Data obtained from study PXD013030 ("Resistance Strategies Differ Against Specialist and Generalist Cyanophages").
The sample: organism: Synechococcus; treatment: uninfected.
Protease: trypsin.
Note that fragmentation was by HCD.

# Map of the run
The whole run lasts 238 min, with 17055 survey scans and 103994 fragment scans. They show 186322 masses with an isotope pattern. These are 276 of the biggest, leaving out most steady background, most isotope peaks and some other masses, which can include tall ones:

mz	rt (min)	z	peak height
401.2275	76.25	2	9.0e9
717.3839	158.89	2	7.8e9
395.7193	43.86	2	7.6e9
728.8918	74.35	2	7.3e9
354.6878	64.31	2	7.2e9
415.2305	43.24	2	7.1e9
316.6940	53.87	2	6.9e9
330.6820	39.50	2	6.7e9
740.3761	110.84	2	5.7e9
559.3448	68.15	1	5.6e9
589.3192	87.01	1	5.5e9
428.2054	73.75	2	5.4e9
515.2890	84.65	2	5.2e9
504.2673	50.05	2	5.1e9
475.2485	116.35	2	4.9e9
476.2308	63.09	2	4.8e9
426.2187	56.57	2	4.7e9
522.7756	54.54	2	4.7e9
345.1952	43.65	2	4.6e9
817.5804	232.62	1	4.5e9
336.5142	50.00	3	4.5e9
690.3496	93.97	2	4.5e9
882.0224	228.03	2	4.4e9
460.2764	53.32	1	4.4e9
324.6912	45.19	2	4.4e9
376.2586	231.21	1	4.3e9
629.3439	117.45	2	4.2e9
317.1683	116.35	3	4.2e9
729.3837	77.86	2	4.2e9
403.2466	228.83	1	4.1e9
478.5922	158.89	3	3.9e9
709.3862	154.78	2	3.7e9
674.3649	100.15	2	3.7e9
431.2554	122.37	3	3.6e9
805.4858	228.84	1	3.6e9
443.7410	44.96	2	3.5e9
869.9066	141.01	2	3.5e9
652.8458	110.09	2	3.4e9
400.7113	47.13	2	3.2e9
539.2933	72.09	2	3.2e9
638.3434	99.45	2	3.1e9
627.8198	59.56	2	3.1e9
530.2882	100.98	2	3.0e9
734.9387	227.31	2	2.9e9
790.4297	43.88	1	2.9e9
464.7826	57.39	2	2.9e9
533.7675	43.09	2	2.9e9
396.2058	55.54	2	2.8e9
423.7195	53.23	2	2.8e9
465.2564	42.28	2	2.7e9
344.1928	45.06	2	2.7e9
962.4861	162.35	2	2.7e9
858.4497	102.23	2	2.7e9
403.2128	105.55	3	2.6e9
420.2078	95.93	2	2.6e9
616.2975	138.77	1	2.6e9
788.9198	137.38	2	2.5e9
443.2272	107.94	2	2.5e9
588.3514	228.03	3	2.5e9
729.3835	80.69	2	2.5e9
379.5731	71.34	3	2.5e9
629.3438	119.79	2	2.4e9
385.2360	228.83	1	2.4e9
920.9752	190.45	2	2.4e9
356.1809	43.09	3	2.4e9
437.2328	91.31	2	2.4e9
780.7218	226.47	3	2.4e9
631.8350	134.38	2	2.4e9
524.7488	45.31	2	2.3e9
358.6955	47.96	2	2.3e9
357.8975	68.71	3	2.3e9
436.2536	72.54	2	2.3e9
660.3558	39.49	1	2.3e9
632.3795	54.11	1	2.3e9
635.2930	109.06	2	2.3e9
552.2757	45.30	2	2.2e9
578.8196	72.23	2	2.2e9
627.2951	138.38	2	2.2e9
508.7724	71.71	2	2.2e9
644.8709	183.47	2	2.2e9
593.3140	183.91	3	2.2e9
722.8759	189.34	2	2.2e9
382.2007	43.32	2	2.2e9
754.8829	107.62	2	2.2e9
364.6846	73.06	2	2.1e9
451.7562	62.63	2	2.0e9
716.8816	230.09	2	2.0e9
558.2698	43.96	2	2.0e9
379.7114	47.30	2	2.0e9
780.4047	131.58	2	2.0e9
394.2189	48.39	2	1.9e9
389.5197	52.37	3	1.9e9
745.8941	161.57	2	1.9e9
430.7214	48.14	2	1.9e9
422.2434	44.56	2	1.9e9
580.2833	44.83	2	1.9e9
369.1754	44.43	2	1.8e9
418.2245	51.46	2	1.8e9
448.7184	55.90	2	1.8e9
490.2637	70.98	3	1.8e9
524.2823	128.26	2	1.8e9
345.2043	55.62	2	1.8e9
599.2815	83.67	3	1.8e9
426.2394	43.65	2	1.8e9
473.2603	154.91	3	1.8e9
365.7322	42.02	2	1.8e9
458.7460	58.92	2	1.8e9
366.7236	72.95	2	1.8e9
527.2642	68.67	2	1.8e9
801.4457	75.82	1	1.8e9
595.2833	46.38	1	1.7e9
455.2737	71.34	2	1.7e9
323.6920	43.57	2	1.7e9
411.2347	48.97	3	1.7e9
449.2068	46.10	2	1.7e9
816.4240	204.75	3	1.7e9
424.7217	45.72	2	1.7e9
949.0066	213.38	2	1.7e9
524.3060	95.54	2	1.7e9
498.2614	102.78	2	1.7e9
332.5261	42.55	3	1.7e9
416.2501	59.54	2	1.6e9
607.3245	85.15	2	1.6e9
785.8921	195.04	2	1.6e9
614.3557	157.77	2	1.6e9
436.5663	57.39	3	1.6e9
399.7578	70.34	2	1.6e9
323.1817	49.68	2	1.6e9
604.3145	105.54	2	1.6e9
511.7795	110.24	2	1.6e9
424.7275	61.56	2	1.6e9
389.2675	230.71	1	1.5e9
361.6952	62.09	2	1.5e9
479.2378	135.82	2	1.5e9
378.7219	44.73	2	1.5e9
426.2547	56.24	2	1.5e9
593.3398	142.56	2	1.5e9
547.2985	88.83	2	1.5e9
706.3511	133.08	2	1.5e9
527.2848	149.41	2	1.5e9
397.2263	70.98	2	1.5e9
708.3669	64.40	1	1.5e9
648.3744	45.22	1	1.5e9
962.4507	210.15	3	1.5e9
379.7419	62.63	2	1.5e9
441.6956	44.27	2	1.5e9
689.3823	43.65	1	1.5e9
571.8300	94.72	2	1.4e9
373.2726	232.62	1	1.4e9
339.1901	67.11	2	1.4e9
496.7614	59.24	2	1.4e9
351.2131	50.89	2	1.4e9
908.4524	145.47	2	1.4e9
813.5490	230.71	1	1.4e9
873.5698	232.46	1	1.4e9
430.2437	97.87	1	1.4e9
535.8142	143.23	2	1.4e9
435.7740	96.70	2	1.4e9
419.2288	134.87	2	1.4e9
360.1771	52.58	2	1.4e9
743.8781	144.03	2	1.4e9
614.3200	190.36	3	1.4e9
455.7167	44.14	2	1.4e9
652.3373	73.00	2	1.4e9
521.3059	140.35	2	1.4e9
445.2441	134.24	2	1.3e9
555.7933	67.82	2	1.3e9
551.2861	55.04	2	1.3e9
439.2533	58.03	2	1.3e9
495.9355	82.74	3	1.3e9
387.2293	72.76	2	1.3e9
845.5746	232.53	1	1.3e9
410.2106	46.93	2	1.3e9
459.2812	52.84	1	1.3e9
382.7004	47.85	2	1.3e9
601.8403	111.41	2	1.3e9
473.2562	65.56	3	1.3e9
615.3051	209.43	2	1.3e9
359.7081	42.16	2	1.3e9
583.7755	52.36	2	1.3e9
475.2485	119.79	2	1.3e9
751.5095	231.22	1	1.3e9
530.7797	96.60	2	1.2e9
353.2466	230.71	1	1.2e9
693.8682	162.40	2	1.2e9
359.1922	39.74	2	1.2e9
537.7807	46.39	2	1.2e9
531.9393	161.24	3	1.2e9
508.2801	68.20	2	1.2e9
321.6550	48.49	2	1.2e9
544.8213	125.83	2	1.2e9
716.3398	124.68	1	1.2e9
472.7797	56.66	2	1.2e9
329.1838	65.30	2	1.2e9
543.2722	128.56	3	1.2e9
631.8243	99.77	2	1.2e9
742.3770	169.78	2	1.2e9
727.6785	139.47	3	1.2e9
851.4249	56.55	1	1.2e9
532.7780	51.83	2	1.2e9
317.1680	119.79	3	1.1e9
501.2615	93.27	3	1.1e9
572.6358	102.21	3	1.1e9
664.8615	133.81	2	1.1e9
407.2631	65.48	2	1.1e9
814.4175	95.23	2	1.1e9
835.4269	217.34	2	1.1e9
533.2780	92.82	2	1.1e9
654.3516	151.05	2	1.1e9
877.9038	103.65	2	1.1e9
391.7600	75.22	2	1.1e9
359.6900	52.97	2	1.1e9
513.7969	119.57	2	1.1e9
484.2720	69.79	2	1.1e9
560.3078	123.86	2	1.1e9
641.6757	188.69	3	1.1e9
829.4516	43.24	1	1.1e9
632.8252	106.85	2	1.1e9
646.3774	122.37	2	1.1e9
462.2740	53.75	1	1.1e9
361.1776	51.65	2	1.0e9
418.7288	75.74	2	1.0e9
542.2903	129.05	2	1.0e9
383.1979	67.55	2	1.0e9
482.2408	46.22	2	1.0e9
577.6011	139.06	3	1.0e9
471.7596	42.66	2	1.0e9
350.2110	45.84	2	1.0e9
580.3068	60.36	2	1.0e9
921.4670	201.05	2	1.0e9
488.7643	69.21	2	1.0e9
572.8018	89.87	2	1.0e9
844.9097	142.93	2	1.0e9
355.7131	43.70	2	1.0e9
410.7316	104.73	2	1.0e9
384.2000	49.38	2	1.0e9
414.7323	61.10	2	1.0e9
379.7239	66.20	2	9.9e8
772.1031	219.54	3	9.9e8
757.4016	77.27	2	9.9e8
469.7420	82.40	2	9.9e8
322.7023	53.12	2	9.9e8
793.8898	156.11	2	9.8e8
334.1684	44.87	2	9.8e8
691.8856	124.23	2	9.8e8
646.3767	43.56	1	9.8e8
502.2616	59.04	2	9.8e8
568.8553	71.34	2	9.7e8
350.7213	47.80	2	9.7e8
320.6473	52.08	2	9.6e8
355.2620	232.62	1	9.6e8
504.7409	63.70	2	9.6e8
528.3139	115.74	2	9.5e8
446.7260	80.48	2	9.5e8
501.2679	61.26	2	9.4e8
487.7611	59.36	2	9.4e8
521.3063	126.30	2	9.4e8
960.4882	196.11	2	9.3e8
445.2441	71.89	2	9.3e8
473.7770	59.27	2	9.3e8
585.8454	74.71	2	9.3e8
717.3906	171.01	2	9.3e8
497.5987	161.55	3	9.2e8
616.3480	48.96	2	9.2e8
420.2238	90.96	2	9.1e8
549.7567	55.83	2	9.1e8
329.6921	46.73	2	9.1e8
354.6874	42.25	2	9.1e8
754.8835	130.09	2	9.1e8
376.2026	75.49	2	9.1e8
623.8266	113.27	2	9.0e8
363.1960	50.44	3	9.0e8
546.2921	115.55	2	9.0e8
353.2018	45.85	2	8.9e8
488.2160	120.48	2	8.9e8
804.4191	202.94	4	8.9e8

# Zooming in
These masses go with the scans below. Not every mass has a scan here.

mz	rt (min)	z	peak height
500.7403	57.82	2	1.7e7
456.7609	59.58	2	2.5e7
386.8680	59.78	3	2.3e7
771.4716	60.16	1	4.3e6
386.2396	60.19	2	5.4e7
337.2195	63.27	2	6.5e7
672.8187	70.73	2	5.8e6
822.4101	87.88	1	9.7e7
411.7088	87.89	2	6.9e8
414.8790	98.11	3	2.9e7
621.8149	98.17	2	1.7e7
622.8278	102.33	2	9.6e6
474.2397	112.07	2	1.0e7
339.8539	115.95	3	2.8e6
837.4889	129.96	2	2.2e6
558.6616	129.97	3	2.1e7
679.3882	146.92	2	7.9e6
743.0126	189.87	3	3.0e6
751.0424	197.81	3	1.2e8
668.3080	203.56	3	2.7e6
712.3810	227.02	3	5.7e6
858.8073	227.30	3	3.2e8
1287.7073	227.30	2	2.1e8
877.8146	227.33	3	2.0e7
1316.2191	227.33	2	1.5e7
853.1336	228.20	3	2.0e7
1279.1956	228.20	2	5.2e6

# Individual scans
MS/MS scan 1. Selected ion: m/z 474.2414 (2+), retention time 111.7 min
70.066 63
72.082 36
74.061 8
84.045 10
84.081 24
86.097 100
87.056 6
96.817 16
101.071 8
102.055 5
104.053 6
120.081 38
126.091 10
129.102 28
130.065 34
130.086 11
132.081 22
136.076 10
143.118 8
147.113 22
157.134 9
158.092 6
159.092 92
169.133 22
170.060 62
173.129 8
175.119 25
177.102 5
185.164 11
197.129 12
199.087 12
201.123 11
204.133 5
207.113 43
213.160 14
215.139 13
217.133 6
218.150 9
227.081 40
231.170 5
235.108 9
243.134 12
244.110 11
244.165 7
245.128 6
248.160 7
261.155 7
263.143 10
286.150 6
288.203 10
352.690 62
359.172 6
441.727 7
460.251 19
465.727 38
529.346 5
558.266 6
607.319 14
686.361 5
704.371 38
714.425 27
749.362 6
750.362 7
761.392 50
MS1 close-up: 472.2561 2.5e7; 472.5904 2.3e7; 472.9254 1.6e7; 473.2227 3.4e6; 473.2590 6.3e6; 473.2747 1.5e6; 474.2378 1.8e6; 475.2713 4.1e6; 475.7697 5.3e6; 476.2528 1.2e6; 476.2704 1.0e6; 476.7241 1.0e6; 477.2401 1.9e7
Annotation:
147.113 y1 +K
218.150 y2 +A
460.251 y4 +NQ
607.319 y5 +F
704.371 y6 +P
352.690 y6²⁺
761.392 y7 +G
244.110 b2 +WG
129.102 y1-H2O
130.086 y1-NH3
201.123 y2-NH3
465.727 prec-NH3²⁺
359.172 internal PFN
558.266 internal PFNQA
70.066 P immonium
84.045 Q-NH3 immonium
84.081 K-NH3 immonium
87.056 N immonium
101.071 Q immonium
120.081 F immonium
159.092 W immonium
Leading candidate: WGPFNQAK, probability 99%

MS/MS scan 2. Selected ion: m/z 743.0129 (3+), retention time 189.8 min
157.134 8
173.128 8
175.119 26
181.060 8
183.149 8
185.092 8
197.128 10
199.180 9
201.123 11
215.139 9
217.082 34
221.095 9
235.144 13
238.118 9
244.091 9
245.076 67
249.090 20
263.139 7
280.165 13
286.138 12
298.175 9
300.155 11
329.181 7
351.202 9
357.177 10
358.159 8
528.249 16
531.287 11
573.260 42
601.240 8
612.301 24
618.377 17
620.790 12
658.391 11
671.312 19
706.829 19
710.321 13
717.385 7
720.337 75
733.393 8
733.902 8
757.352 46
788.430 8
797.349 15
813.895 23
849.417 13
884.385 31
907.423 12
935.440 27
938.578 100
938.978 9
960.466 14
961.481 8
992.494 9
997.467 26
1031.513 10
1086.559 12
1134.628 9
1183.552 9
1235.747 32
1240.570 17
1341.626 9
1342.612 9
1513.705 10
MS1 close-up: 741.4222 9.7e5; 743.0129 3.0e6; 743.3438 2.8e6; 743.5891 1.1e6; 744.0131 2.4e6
Annotation:
175.119 y1 +R
573.260 y5
710.321 y6 +H
797.349 y7 +S
884.385 y8 +S
997.467 y9 +L
1183.552 y10 +W
1240.570 y11 +G
620.790 y11²⁺
1341.626 y12 +T
671.312 y12²⁺
706.829 y13²⁺ +A
1513.705 y14 +T
757.352 y14²⁺
813.895 y15²⁺ +I
849.417 y16²⁺ +A
935.440 y18²⁺ +GN(deam)
245.076 b2 +DE
358.159 b3 +L
601.240 b6 +GN(deam)A
217.082 a2
173.128 internal LS-CO
197.128 internal IT-H2O
201.123 internal LS
215.139 internal IT
244.091 internal GN(deam)A
286.138 internal LGN(deam)
300.155 internal ELG
357.177 internal LGN(deam)A
Leading candidate: DELGN(deam)AITATGWLSSHPEGDR, probability 98%

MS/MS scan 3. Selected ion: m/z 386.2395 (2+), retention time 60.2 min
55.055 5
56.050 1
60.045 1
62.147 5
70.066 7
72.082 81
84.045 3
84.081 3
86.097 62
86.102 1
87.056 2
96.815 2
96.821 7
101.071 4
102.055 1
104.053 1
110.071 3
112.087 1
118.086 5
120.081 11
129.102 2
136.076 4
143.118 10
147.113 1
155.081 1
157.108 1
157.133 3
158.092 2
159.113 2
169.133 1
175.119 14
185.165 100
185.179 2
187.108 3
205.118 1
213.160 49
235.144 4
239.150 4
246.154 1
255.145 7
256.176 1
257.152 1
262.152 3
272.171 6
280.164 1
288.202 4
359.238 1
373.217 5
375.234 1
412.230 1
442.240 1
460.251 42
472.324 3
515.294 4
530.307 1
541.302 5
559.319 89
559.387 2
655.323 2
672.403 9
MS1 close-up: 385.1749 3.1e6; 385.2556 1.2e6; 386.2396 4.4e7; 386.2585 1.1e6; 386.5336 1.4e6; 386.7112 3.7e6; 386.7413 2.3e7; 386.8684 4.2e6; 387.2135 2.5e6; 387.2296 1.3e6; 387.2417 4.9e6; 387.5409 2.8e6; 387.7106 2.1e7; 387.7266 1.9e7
Annotation:
175.119 y1 +R
272.171 y2 +P
373.217 y3 +T
460.251 y4 +S
559.319 y5 +V
280.164 y5²⁺
672.403 y6 +L
213.160 b2 +VL
157.108 y1-H2O
158.092 y1-NH3
255.145 y2-NH3
442.240 y4-H2O
185.165 a2
159.113 internal VS-CO
187.108 internal VS
60.045 S immonium
70.066 P immonium
72.082 V immonium
86.097 L/I immonium
112.087 R-NH3 immonium
Leading candidate: VLVSTPR, probability 99%

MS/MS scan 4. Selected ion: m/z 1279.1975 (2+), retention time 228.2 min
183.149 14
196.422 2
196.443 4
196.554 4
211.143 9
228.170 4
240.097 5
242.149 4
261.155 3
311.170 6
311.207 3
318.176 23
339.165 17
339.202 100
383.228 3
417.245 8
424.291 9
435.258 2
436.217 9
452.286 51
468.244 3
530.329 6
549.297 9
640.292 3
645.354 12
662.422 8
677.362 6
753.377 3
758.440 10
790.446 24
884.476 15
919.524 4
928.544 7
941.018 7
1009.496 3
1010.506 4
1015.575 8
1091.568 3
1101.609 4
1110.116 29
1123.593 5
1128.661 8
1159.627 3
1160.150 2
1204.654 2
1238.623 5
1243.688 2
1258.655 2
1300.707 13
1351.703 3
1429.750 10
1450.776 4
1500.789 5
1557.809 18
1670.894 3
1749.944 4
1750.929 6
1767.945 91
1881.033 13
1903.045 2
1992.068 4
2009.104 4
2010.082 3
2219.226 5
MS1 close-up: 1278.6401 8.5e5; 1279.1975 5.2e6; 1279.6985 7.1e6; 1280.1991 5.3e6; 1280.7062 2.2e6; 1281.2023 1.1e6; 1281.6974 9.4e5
Annotation:
261.155 y2 +NK
318.176 y3 +G
417.245 y4 +V
530.329 y5 +L
645.354 y6 +D
758.440 y7 +I
928.544 y9 +GI
1015.575 y10 +S
1243.688 y12 +DL
1300.707 y13 +G
1500.789 y15 +AE
1557.809 y16 +G
1670.894 y17 +I
1767.945 y18 +P
884.476 y18²⁺
1881.033 y19 +L
941.018 y19²⁺
2009.104 y20 +Q
2219.226 y22 +PI
1110.116 y22²⁺
240.097 b3 +AN(-nh3)A
339.165 b4 +V
436.217 b5 +P
549.297 b6 +I
677.362 b7 +Q
790.446 b8 +L
1749.944 y18-H2O
1750.929 y18-NH3
1992.068 y20-NH3
1101.609 y22-NH3²⁺
311.170 a4
183.149 internal PI-CO
211.143 internal PI
242.149 internal IQ
339.202 internal PIQ
452.286 internal PIQL
468.244 internal PIGAE
662.422 internal PIQLPI
Leading candidate: AN(-nh3)AVPIQLPIGAEGDLSGIIDLVGNK, probability 70% or something unlisted, probability 30%

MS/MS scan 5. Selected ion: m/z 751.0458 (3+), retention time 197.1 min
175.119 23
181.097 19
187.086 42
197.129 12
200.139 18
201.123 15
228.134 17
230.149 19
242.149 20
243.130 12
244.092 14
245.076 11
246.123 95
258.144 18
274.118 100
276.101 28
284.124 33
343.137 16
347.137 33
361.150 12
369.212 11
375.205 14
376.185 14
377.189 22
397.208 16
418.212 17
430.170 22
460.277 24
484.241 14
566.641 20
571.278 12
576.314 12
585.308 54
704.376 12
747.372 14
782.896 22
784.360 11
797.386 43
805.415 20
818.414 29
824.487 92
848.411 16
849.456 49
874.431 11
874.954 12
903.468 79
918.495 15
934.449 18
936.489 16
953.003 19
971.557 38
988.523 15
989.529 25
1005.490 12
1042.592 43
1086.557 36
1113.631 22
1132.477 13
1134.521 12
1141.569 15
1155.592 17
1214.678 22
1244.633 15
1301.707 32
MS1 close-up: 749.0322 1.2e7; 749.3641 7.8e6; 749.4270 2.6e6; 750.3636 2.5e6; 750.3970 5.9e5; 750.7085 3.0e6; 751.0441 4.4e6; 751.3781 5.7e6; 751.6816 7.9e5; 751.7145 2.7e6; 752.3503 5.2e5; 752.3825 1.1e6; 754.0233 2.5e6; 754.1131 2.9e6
Annotation:
175.119 y1 +R
585.308 y5
797.386 y7 +PD
934.449 y8 +H
1005.490 y9 +A
1134.521 y10 +E
782.896 y14²⁺
818.414 y15²⁺ +A
874.954 y16²⁺ +L
903.468 y17²⁺ +G
953.003 y18²⁺ +V
988.523 y19²⁺ +A
276.101 b3 +AGM(ox)
347.137 b4 +A
228.134 internal AVG
242.149 internal GLA
Leading candidate: AGM(ox)AVGLAGLFLEAHPDPNQAR, probability 99%

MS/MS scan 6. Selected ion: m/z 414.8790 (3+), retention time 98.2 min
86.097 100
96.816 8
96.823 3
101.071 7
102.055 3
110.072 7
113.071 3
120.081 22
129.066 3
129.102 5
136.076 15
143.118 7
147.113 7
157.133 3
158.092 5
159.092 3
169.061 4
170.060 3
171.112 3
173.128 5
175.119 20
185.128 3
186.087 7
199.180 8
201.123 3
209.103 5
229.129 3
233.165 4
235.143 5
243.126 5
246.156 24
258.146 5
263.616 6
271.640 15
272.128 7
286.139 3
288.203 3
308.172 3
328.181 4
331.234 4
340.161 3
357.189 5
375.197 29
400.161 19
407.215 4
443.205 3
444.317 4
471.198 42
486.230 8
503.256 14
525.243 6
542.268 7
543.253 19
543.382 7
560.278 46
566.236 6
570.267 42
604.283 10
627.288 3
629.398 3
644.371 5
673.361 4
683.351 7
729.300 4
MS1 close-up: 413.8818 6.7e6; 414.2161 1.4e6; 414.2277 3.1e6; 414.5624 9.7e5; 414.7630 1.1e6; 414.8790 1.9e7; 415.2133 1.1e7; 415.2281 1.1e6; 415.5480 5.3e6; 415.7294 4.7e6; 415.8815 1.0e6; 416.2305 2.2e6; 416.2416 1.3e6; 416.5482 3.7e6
Annotation:
175.119 y1 +R
246.156 y2 +A
375.197 y3 +E
503.256 y4 +Q
560.278 y5 +G
673.361 y6 +I
400.161 b3 +DFH
471.198 b4 +A
570.267 b5 +V
683.351 b6 +I
158.092 y1-NH3
229.129 y2-NH3
357.189 y3-H2O
486.230 y4-NH3
243.126 y4-H2O²⁺
542.268 y5-H2O
543.253 y5-NH3
271.640 y5-H2O²⁺
272.128 y5-NH3²⁺
328.181 y6-H2O²⁺
443.205 a4
143.118 internal AV-CO
171.112 internal AV
186.087 internal GQ
209.103 internal HA
308.172 internal HAV
86.097 L/I immonium
101.071 Q immonium
102.055 E immonium
110.072 H immonium
120.081 F immonium
Leading candidate: DFHAVIGQEAR, probability 99%

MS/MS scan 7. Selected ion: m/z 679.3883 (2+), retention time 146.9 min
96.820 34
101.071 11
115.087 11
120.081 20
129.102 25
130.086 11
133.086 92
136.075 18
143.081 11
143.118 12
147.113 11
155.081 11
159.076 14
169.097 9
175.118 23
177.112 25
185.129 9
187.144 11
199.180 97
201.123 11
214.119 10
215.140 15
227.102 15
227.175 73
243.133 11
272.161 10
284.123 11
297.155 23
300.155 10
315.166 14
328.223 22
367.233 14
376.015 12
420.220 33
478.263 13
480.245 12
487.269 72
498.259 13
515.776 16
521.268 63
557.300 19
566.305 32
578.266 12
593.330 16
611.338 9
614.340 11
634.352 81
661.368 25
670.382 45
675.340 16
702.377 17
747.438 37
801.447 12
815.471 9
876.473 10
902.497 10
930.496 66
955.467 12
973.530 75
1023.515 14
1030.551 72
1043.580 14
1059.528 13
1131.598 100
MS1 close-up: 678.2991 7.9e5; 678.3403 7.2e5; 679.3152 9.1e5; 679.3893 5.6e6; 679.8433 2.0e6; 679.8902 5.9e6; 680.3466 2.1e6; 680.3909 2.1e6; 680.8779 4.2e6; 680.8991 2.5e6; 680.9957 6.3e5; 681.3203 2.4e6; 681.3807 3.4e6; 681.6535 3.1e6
Annotation:
175.118 y1 +R
420.220 y4 +GST
521.268 y5 +T
634.352 y6 +L
747.438 y7 +L
876.473 y8 +E
973.530 y9 +P
487.269 y9²⁺
1030.551 y10 +G
515.776 y10²⁺
1131.598 y11 +T
566.305 y11²⁺
227.175 b2 +LL
328.223 b3 +T
611.338 b6 +GPE
478.263 y9-H2O²⁺
557.300 y11-H2O²⁺
367.233 b4-H2O
593.330 b6-H2O
199.180 a2
670.382 prec-H2O²⁺
155.081 internal GP
159.076 internal TG
187.144 internal LT-CO
215.140 internal LT
227.102 internal PE
243.133 internal EL
272.161 internal LTG
284.123 internal GPE
Leading candidate: LLTGPELLTGSTR, probability 99%
Likely also present: ADLEEVEAQLNK/2 at m/z 679.84, with y1 147.113, b3 300.155, y6 702.377, y7 801.447, y9 1059.528

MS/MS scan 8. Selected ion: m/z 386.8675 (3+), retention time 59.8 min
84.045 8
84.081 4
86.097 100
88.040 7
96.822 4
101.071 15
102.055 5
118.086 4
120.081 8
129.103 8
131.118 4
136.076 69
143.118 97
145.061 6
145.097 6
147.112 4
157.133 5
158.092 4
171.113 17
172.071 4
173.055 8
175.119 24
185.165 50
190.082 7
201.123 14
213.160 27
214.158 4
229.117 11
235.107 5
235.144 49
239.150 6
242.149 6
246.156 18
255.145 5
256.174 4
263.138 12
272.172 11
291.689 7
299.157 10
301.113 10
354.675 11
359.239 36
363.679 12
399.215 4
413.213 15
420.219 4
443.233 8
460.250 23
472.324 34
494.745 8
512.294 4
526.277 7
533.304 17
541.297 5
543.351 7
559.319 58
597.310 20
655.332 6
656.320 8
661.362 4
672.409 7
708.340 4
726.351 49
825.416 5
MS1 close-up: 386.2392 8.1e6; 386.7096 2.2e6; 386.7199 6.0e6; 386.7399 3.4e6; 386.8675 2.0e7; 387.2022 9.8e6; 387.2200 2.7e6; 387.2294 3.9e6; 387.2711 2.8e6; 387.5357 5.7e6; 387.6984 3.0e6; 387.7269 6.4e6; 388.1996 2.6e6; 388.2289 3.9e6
Annotation:
175.119 y1 +R
597.310 y4 +DH(cam)L
299.157 y4²⁺
726.351 y5 +E
363.679 y5²⁺
420.219 y6²⁺ +I
158.092 y1-NH3
708.340 y5-H2O
354.675 y5-H2O²⁺
145.097 a2
84.045 E-H2O immonium
86.097 L/I immonium
88.040 D immonium
102.055 E immonium
120.081 F immonium
Leading candidate: ATFIEDH(cam)LR, probability 50% or ATFIED(cam)HLR, probability 15% or something unlisted, probability 35%
The doubt is over which residue is modified.

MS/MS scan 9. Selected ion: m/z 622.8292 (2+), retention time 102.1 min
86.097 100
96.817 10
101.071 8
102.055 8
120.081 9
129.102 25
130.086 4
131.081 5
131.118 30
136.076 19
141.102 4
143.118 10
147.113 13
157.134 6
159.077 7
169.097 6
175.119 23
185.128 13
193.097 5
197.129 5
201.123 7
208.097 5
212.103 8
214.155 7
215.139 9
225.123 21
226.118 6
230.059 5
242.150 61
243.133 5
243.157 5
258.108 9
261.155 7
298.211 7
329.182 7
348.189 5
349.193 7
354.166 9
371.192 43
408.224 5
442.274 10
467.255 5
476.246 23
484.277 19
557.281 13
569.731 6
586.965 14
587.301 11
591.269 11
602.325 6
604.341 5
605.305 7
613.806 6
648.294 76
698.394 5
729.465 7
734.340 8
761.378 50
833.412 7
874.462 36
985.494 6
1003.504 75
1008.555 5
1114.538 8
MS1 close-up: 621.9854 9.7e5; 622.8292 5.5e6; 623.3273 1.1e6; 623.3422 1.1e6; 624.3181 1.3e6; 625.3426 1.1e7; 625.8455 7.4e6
Annotation:
175.119 y1 +R
476.246 y4 +ATE
591.269 y5 +D
648.294 y6 +G
761.378 y7 +I
874.462 y8 +L
1003.504 y9 +E
242.150 b2 +LQ
371.192 b3 +E
484.277 b4 +L
985.494 y9-H2O
1114.538 y10-NH3
557.281 y10-H2O²⁺
225.123 b2-NH3
354.166 b3-NH3
214.155 a2
215.139 internal EL-CO
243.133 internal EL
258.108 internal QE
86.097 L/I immonium
101.071 Q immonium
102.055 E immonium
Leading candidate: LQELIGDATER, probability 99%

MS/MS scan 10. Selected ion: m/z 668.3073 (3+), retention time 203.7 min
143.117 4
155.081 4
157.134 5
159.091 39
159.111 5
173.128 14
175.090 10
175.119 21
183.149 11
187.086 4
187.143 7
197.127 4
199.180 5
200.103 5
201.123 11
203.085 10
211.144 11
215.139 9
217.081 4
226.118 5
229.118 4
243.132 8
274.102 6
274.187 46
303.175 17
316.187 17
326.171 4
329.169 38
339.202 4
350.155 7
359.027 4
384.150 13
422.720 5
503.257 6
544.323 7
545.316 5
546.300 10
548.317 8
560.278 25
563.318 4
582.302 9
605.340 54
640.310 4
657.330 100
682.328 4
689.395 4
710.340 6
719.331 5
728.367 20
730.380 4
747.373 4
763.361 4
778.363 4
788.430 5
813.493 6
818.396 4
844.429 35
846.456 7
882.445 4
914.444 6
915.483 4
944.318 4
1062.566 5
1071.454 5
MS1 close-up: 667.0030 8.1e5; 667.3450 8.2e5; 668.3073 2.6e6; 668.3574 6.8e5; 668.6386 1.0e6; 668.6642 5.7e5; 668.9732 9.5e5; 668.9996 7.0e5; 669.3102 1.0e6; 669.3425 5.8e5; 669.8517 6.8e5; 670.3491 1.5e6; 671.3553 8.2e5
Annotation:
175.119 y1 +R
274.187 y2 +V
503.257 y5 +GGD
560.278 y6 +G
657.330 y7 +P
329.169 y7²⁺
728.367 y8 +A
914.444 y9 +W
203.085 b2 +AM
350.155 b3 +F
640.310 y7-NH3
1071.454 b10-H2O
175.090 a2
155.081 internal PG
217.081 internal DT
226.118 internal APG
384.150 internal PGGGD
159.091 W immonium
Leading candidate: AMFFGGVYDTWAPGGGDVR, probability 99%

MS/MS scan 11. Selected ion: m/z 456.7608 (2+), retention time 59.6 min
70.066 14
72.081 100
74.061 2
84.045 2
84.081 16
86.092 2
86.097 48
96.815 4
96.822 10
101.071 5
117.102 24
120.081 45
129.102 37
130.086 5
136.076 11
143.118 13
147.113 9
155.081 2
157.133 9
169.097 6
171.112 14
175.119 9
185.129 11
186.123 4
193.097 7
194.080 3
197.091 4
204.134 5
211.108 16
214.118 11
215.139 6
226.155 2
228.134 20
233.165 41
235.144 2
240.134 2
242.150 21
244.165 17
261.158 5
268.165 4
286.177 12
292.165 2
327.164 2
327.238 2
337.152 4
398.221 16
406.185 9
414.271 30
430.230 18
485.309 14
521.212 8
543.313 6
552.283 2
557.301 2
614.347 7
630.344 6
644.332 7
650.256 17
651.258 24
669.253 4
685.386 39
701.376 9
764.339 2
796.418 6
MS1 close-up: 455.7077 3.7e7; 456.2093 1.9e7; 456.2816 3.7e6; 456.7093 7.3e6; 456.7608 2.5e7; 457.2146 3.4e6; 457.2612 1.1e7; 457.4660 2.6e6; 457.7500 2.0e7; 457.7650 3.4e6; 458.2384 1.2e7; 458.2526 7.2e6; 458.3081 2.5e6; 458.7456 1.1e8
Annotation:
147.113 y1 +K
414.271 y4 +PGL
485.309 y5 +A
614.347 y6 +E
685.386 y7 +A
228.134 b2 +VQ
129.102 y1-H2O
130.086 y1-NH3
796.418 y8-NH3
398.221 y8-H2O²⁺
211.108 b2-NH3
268.165 internal PGL
70.066 P immonium
72.081 V immonium
84.045 E-H2O immonium
84.081 K-NH3 immonium
86.097 L/I immonium
101.071 Q immonium
Leading candidate: VQAEAPGLK, probability 98%

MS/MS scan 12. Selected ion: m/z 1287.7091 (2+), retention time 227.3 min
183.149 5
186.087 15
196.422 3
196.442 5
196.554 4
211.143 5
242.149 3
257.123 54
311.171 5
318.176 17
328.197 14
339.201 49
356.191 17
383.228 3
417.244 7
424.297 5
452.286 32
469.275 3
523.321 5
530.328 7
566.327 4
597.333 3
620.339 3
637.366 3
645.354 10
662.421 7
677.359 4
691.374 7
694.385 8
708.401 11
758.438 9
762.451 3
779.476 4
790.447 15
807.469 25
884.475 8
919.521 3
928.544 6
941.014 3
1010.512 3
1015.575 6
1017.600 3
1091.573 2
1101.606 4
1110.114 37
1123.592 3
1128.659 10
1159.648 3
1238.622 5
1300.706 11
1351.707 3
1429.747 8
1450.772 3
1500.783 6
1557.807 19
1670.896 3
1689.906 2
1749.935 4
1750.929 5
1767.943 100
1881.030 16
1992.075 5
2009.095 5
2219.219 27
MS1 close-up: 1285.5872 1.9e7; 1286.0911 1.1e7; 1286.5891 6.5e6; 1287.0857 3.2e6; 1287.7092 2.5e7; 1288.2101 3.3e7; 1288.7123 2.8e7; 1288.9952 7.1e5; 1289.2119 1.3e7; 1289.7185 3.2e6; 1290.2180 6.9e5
Annotation:
318.176 y3 +GNK
417.244 y4 +V
530.328 y5 +L
645.354 y6 +D
758.438 y7 +I
928.544 y9 +GI
1015.575 y10 +S
1128.659 y11 +L
1300.706 y13 +GD
1429.747 y14 +E
1500.783 y15 +A
1557.807 y16 +G
1670.896 y17 +I
1767.943 y18 +P
884.475 y18²⁺
1881.030 y19 +L
941.014 y19²⁺
2009.095 y20 +Q
2219.219 y22 +PI
1110.114 y22²⁺
1159.648 y23²⁺ +V
186.087 b2 +AN
257.123 b3 +A
356.191 b4 +V
566.327 b6 +PI
694.385 b7 +Q
807.469 b8 +L
1017.600 b10 +PI
1749.935 y18-H2O
1750.929 y18-NH3
1101.606 y22-NH3²⁺
677.359 b7-NH3
790.447 b8-NH3
328.197 a4
779.476 a8
183.149 internal PI-CO
211.143 internal PI
242.149 internal IQ
339.201 internal PIQ
452.286 internal PIQL
662.421 internal PIQLPI
Leading candidate: ANAVPIQLPIGAEGDLSGIIDLVGNK, probability 99%

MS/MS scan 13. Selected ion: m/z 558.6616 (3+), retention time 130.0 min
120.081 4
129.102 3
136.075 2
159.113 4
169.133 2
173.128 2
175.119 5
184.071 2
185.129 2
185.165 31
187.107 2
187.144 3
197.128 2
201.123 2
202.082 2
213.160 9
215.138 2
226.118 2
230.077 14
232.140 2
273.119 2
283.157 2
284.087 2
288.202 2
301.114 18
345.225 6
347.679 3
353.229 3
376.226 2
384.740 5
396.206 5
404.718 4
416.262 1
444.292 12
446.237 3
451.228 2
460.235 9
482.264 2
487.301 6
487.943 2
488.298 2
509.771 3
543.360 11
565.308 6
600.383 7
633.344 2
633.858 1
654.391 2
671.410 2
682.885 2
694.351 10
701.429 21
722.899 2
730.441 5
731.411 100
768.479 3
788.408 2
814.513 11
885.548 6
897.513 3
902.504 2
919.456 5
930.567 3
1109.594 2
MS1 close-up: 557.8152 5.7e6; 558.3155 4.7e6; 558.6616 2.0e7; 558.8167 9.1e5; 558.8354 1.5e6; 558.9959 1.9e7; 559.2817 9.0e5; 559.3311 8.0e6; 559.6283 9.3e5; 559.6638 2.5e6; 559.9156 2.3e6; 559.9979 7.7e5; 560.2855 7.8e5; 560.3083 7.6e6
Annotation:
175.119 y1 +R
232.140 y2 +G
345.225 y3 +L
444.292 y4 +V
543.360 y5 +V
768.479 y7 +PQ
384.740 y7²⁺
897.513 y8 +E
1109.594 y10 +PD
633.344 y11²⁺ +R
682.885 y12²⁺ +V
731.411 y13²⁺ +P
487.943 y13³⁺
213.160 b2 +VI
654.391 y6-NH3
376.226 y7-NH3²⁺
722.899 y13-NH3²⁺
185.165 a2
169.133 internal PV-CO
197.128 internal PV
226.118 internal PQ
353.229 internal PVR
565.308 internal PVRPD
694.351 internal PVRPDE
Leading candidate: VIPVRPDEPQVVLGR, probability 99%
Likely also present: NDALTLAQIR/2 at m/z 557.81, with b2 230.077, y2 288.202, b3 301.114, y3 416.262, y4 487.301, y5 600.383, y6 701.429, y7 814.513, y8 885.548

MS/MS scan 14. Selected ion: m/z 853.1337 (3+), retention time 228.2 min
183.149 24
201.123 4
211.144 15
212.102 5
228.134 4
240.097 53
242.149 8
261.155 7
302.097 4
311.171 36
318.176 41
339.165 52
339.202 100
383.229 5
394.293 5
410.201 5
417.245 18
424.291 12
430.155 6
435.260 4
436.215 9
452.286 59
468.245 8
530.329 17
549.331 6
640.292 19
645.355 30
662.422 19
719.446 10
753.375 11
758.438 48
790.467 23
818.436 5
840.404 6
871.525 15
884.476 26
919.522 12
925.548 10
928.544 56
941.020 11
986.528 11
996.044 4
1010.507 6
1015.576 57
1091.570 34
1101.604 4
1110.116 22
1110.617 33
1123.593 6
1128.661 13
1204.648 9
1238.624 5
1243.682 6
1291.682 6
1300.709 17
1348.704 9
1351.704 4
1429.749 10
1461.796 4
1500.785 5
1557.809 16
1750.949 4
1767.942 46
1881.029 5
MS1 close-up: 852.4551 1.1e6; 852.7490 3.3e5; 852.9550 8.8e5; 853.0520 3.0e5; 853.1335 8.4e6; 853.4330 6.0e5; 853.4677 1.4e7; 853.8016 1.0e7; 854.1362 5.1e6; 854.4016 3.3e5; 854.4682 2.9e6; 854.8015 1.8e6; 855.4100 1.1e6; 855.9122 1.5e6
Against scan 12, this peptide measures about 17.02 Da lighter. Shared peaks include scan 12's y13, y15, y16, y18, y18²⁺, y19, y19²⁺ and y22²⁺. Moved by the same mass: scan 12's b3 to 240.097, b4 to 339.165.
Annotation:
261.155 y2 +NK
318.176 y3 +G
417.245 y4 +V
530.329 y5 +L
645.355 y6 +D
758.438 y7 +I
871.525 y8 +I
928.544 y9 +G
1015.576 y10 +S
1243.682 y12 +DL
1300.709 y13 +G
1500.785 y15 +AE
1557.809 y16 +G
1767.942 y18 +PI
884.476 y18²⁺
1881.029 y19 +L
941.020 y19²⁺
1110.116 y22²⁺ +PIQ
240.097 b3 +AN(-nh3)A
339.165 b4 +V
436.215 b5 +P
996.044 y20-H2O²⁺
1101.604 y22-NH3²⁺
212.102 a3
311.171 a4
183.149 internal PI-CO
201.123 internal LS
211.144 internal PI
242.149 internal IQ
302.097 internal EGD
339.202 internal PIQ
452.286 internal PIQL
468.245 internal PIGAE
662.422 internal PIQLPI
1110.617 y22²⁺ 13C
Leading candidate: AN(-nh3)AVPIQLPIGAEGDLSGIIDLVGNK, probability 70% or something unlisted, probability 30%

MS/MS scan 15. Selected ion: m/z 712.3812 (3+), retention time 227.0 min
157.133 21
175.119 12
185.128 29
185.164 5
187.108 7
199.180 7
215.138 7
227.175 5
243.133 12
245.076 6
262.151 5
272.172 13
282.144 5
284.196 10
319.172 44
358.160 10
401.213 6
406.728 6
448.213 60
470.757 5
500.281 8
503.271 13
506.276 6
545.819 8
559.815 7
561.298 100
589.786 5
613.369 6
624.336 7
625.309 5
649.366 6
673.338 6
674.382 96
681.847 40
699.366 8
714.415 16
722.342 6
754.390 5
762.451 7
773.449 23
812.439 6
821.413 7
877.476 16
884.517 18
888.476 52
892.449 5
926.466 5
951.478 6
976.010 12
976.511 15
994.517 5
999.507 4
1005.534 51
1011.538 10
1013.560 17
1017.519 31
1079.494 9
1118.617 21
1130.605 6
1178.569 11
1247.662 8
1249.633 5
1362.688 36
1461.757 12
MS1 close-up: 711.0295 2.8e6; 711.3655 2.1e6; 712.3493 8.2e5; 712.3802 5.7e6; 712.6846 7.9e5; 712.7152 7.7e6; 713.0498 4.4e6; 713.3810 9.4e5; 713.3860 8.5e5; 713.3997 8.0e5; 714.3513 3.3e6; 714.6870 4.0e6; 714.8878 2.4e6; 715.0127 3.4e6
Annotation:
175.119 y1 +R
262.151 y2 +S
319.172 y3 +G
448.213 y4 +E
561.298 y5 +L
674.382 y6 +L
773.449 y7 +V
888.476 y8 +D
1017.519 y9 +E
1130.605 y10 +L
926.466 y16²⁺
976.010 y17²⁺ +V
185.128 b2 +LA
284.196 b3 +V
649.366 b6 +LDH
762.451 b7 +L
877.476 b8 +D
1005.534 b9 +Q
503.271 b9²⁺
1118.617 b10 +L
559.815 b10²⁺
1247.662 b11 +E
624.336 b11²⁺
1362.688 b12 +D
681.847 b12²⁺
1461.757 b13 +V
999.507 y9-H2O
673.338 b12-NH3²⁺
157.133 a2
199.180 internal LL-CO
215.138 internal LE-CO
227.175 internal LL
243.133 internal LE
245.076 internal ED
358.160 internal LED
976.511 y17²⁺ 13C
Leading candidate: LAVLDHLDQLEDVLLEGSR, probability 99%

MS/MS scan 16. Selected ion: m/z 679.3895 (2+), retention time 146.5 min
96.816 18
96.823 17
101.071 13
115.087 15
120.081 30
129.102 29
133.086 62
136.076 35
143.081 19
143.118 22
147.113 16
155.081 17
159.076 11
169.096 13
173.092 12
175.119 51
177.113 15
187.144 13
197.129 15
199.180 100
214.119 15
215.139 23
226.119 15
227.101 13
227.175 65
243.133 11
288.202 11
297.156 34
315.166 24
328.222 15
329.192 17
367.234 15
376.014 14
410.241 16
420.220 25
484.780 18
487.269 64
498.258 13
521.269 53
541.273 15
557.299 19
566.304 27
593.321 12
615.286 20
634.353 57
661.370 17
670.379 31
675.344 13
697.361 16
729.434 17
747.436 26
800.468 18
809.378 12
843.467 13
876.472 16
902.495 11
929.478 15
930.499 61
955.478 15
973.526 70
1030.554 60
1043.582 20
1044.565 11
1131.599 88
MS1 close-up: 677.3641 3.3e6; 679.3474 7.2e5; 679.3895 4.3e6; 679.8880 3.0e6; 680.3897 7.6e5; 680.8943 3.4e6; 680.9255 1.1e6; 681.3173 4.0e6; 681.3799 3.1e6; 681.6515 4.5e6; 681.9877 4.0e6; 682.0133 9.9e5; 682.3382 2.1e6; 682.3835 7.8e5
The same precursor as scan 7 and at about the same time. Recurring here: that scan's y6, y7, y8, y9, y9²⁺, y10, y11 and y11²⁺.
Annotation:
175.119 y1 +R
420.220 y4 +GST
521.269 y5 +T
634.353 y6 +L
747.436 y7 +L
876.472 y8 +E
973.526 y9 +P
487.269 y9²⁺
1030.554 y10 +G
1131.599 y11 +T
566.304 y11²⁺
227.175 b2 +LL
328.222 b3 +T
557.299 y11-H2O²⁺
367.234 b4-H2O
199.180 a2
670.379 prec-H2O²⁺
155.081 internal GP
159.076 internal TG
187.144 internal LT-CO
197.129 internal LT-H2O
215.139 internal LT
227.101 internal PE
243.133 internal EL
Leading candidate: LLTGPELLTGSTR, probability 99%

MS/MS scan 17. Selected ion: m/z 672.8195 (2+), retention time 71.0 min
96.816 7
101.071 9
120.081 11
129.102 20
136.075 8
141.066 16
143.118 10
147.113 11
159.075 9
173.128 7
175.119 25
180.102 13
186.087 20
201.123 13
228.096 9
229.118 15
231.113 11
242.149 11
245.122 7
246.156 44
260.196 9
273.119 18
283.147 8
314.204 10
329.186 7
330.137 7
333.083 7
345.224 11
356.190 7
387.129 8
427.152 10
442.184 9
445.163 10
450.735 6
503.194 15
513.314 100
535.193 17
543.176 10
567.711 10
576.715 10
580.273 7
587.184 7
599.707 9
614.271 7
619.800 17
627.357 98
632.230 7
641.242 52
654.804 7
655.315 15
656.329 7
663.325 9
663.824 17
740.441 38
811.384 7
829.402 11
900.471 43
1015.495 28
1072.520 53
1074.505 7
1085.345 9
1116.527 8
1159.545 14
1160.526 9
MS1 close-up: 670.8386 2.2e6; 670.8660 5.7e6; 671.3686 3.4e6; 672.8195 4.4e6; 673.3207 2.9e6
Annotation:
175.119 y1 +R
246.156 y2 +A
345.224 y3 +V
513.314 y5 +PA
627.357 y6 +N
740.441 y7 +I
900.471 y8 +C(cam)
450.735 y8²⁺
1015.495 y9 +D
1072.520 y10 +G
1159.545 y11 +S
580.273 y11²⁺
186.087 b3 +GGA
273.119 b4 +S
330.137 b5 +G
445.163 b6 +D
427.152 b6-H2O
587.184 b7-H2O
245.122 a4
141.066 internal AS-H2O
159.075 internal AS
242.149 internal AVA
333.083 internal GDC(cam)
503.194 internal DC(cam)IN
Leading candidate: GGASGDC(cam)INPAVAR, probability 99%

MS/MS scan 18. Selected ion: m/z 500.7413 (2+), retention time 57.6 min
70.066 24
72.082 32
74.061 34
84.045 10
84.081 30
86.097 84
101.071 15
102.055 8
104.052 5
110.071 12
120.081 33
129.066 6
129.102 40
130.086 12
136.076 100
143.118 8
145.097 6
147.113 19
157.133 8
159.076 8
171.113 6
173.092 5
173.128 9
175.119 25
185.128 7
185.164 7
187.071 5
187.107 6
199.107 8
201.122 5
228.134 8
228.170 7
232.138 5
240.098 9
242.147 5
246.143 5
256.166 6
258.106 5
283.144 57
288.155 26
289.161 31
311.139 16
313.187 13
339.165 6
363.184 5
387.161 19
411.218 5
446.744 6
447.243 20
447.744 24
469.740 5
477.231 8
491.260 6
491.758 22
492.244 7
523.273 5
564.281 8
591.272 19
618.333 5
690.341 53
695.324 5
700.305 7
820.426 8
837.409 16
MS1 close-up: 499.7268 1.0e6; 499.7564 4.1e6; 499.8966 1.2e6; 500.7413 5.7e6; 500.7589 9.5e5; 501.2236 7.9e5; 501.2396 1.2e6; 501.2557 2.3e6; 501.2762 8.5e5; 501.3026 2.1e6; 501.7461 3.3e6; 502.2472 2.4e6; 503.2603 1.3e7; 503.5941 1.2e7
Annotation:
147.113 y1 +K
363.184 y3 +SE
477.231 y4 +N
591.272 y5 +N
690.341 y6 +V
837.409 y7 +F
311.139 b2 +YF
129.102 y1-H2O
130.086 y1-NH3
283.144 a2
72.082 V immonium
84.045 E-H2O immonium
84.081 K-NH3 immonium
102.055 E immonium
120.081 F immonium
136.076 Y immonium
Leading candidate: YFVNNSEK, probability 99%

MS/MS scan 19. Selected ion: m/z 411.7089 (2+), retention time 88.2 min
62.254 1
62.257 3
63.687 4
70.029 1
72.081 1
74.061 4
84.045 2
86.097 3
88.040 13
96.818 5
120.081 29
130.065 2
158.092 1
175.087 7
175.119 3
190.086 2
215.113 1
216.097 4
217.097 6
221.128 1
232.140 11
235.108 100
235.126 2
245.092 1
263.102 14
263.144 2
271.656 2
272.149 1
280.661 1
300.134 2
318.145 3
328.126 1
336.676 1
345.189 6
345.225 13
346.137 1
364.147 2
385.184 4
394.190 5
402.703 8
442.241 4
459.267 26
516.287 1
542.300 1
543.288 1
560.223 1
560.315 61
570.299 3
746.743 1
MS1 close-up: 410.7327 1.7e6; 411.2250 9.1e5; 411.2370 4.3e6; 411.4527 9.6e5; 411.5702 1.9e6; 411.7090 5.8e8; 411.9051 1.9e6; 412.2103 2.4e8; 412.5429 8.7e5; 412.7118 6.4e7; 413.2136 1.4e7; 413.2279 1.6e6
Annotation:
175.119 y1 +R
232.140 y2 +G
345.225 y3 +L
459.267 y4 +N
560.315 y5 +T
280.661 y5²⁺
263.102 b2 +DF
364.147 b3 +T
158.092 y1-NH3
215.113 y2-NH3
442.241 y4-NH3
542.300 y5-H2O
543.288 y5-NH3
271.656 y5-H2O²⁺
272.149 y5-NH3²⁺
345.189 y6-H2O²⁺
245.092 b2-H2O
346.137 b3-H2O
88.040 a1
235.108 a2
402.703 prec-H2O²⁺
216.097 internal TN
74.061 T immonium
86.097 L/I immonium
120.081 F immonium
Leading candidate: DFTNLGR, probability 98%

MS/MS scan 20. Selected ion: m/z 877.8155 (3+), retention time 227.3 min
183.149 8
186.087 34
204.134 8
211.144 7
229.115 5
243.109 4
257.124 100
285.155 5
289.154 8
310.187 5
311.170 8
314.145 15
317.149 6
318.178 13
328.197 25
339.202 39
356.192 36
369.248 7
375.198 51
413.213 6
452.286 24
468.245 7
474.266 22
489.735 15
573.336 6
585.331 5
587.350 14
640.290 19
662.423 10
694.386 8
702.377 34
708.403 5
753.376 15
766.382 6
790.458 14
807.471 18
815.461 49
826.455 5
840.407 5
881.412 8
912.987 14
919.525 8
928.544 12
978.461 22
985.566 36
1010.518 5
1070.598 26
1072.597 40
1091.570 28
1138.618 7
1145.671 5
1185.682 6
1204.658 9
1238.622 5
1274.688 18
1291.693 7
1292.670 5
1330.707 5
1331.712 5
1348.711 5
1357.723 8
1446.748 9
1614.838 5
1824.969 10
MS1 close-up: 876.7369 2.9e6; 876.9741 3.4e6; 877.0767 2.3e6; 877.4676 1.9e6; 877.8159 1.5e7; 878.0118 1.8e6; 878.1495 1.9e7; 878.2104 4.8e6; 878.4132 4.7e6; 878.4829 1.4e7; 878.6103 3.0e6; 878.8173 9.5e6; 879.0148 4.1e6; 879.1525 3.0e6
Annotation: none
Leading candidate: unassigned

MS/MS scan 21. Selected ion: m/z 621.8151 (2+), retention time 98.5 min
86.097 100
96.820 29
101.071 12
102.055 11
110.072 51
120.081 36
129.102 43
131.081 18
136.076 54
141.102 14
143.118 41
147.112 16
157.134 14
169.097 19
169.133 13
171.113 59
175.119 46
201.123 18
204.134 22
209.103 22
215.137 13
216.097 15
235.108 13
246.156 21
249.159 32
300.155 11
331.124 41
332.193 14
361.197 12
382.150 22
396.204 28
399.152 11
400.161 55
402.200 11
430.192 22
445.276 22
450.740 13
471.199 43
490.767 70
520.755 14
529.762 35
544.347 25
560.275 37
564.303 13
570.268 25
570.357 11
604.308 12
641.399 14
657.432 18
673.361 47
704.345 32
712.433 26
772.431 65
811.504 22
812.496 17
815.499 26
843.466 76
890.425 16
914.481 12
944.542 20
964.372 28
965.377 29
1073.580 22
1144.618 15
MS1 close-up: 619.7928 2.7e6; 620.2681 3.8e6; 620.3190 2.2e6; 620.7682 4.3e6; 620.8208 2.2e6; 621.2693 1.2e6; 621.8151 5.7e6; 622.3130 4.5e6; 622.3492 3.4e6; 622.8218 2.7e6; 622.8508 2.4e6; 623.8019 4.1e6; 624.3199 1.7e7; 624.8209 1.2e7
The same neutral mass as scan 6, in a different charge state and at about the same time. The peaks in common include that scan's b3, b4, b5, y1, y2, y5 and y6.
Annotation:
175.119 y1 +R
246.156 y2 +A
560.275 y5 +GQE
673.361 y6 +I
772.431 y7 +V
843.466 y8 +A
490.767 y9²⁺ +H
564.303 y10²⁺ +F
400.161 b3 +DFH
471.199 b4 +A
570.268 b5 +V
382.150 b3-H2O
235.108 a2
143.118 internal AV-CO
171.113 internal AV
209.103 internal HA
86.097 L/I immonium
101.071 Q immonium
102.055 E immonium
110.072 H immonium
120.081 F immonium
Leading candidate: DFHAVIGQEAR, probability 99%

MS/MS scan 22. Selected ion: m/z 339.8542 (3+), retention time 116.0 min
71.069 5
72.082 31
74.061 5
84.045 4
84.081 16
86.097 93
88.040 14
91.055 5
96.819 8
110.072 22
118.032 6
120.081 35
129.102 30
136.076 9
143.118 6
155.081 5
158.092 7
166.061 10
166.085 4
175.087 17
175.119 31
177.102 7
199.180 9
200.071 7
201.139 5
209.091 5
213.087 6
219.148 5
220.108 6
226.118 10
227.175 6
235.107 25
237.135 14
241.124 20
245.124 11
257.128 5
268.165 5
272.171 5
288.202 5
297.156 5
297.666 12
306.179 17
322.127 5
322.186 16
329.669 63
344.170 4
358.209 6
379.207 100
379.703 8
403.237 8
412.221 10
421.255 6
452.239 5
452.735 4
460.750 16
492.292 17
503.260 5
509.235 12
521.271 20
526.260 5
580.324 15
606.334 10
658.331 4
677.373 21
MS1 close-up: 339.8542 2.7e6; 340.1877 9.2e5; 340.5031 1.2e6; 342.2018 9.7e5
Annotation:
175.119 y1 +R
322.186 y2 +F
379.207 y3 +G
492.292 y4 +L
606.334 y5 +N
677.373 y6 +A
403.237 y7²⁺ +K
460.750 y8²⁺ +D
213.087 b2 +PD
412.221 b4 +KA
526.260 b5 +N
158.092 y1-NH3
452.239 y8-NH3²⁺
509.235 b5-NH3
84.081 K-NH3 immonium
86.097 L/I immonium
88.040 D immonium
120.081 F immonium
Leading candidate: PDKANLGFR, probability 99%

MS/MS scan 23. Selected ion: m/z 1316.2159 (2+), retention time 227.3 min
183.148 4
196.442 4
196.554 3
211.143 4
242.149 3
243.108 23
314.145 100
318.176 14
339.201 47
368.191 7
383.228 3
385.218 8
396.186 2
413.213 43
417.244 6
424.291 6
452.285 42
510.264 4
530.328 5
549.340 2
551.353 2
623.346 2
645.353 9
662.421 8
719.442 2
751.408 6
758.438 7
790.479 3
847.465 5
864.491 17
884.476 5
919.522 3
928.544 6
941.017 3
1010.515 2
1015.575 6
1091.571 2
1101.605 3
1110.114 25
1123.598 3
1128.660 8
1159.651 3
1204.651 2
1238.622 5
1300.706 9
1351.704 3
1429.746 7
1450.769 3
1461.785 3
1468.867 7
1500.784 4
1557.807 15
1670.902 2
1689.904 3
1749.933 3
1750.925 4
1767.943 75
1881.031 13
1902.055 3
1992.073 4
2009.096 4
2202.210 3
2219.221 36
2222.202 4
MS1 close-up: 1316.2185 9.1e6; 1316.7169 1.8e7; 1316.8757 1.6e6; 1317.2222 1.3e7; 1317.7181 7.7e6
Relative to scan 12, the neutral mass is about 57.01 Da heavier. Recurring here: that scan's y18, y18²⁺, y19, y19²⁺, y20, y22, y22²⁺ and y23²⁺. Shifted by that mass: that scan's b2 to 243.108, b3 to 314.145, b4 to 413.213, b6 to 623.346, b7 to 751.408.
Annotation:
318.176 y3 +GNK
417.244 y4 +V
530.328 y5 +L
645.353 y6 +D
758.438 y7 +I
928.544 y9 +GI
1015.575 y10 +S
1128.660 y11 +L
1300.706 y13 +GD
1429.746 y14 +E
1500.784 y15 +A
1557.807 y16 +G
1670.902 y17 +I
1767.943 y18 +P
884.476 y18²⁺
1881.031 y19 +L
941.017 y19²⁺
2009.096 y20 +Q
2219.221 y22 +PI
1110.114 y22²⁺
1159.651 y23²⁺ +V
243.108 b2 +(cam)-AN
314.145 b3 +A
413.213 b4 +V
510.264 b5 +P
623.346 b6 +I
751.408 b7 +Q
864.491 b8 +L
1749.933 y18-H2O
1750.925 y18-NH3
1992.073 y20-NH3
2202.210 y22-NH3
1101.605 y22-NH3²⁺
396.186 b4-NH3
847.465 b8-NH3
385.218 a4
183.148 internal PI-CO
211.143 internal PI
242.149 internal IQ
339.201 internal PIQ
452.285 internal PIQL
549.340 internal PIQLP
662.421 internal PIQLPI
Leading candidate: (cam)-ANAVPIQLPIGAEGDLSGIIDLVGNK, probability 75% or something unlisted, probability 25%

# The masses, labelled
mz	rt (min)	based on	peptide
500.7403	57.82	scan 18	YFVNNSEK
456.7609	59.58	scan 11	VQAEAPGLK
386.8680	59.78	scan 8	ATFIEDH(cam)LR (uncertain)
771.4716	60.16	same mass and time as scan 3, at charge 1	VLVSTPR
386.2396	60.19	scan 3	VLVSTPR
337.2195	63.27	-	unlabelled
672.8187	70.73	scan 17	GGASGDC(cam)INPAVAR
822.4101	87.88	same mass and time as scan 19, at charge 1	DFTNLGR
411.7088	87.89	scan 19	DFTNLGR
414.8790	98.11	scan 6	DFHAVIGQEAR
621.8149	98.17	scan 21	DFHAVIGQEAR
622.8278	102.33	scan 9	LQELIGDATER
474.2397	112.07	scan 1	WGPFNQAK
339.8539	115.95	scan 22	PDKANLGFR
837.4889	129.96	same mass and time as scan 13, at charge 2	VIPVRPDEPQVVLGR
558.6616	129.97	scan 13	VIPVRPDEPQVVLGR
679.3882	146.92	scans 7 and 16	LLTGPELLTGSTR
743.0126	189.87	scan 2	DELGN(deam)AITATGWLSSHPEGDR
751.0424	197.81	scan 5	AGM(ox)AVGLAGLFLEAHPDPNQAR
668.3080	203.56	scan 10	AMFFGGVYDTWAPGGGDVR
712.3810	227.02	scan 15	LAVLDHLDQLEDVLLEGSR
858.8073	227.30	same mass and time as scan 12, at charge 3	ANAVPIQLPIGAEGDLSGIIDLVGNK
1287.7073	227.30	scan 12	ANAVPIQLPIGAEGDLSGIIDLVGNK
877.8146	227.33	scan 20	unlabelled
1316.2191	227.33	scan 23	(cam)-ANAVPIQLPIGAEGDLSGIIDLVGNK (uncertain)
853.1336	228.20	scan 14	AN(-nh3)AVPIQLPIGAEGDLSGIIDLVGNK (uncertain)
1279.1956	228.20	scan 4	AN(-nh3)AVPIQLPIGAEGDLSGIIDLVGNK (uncertain)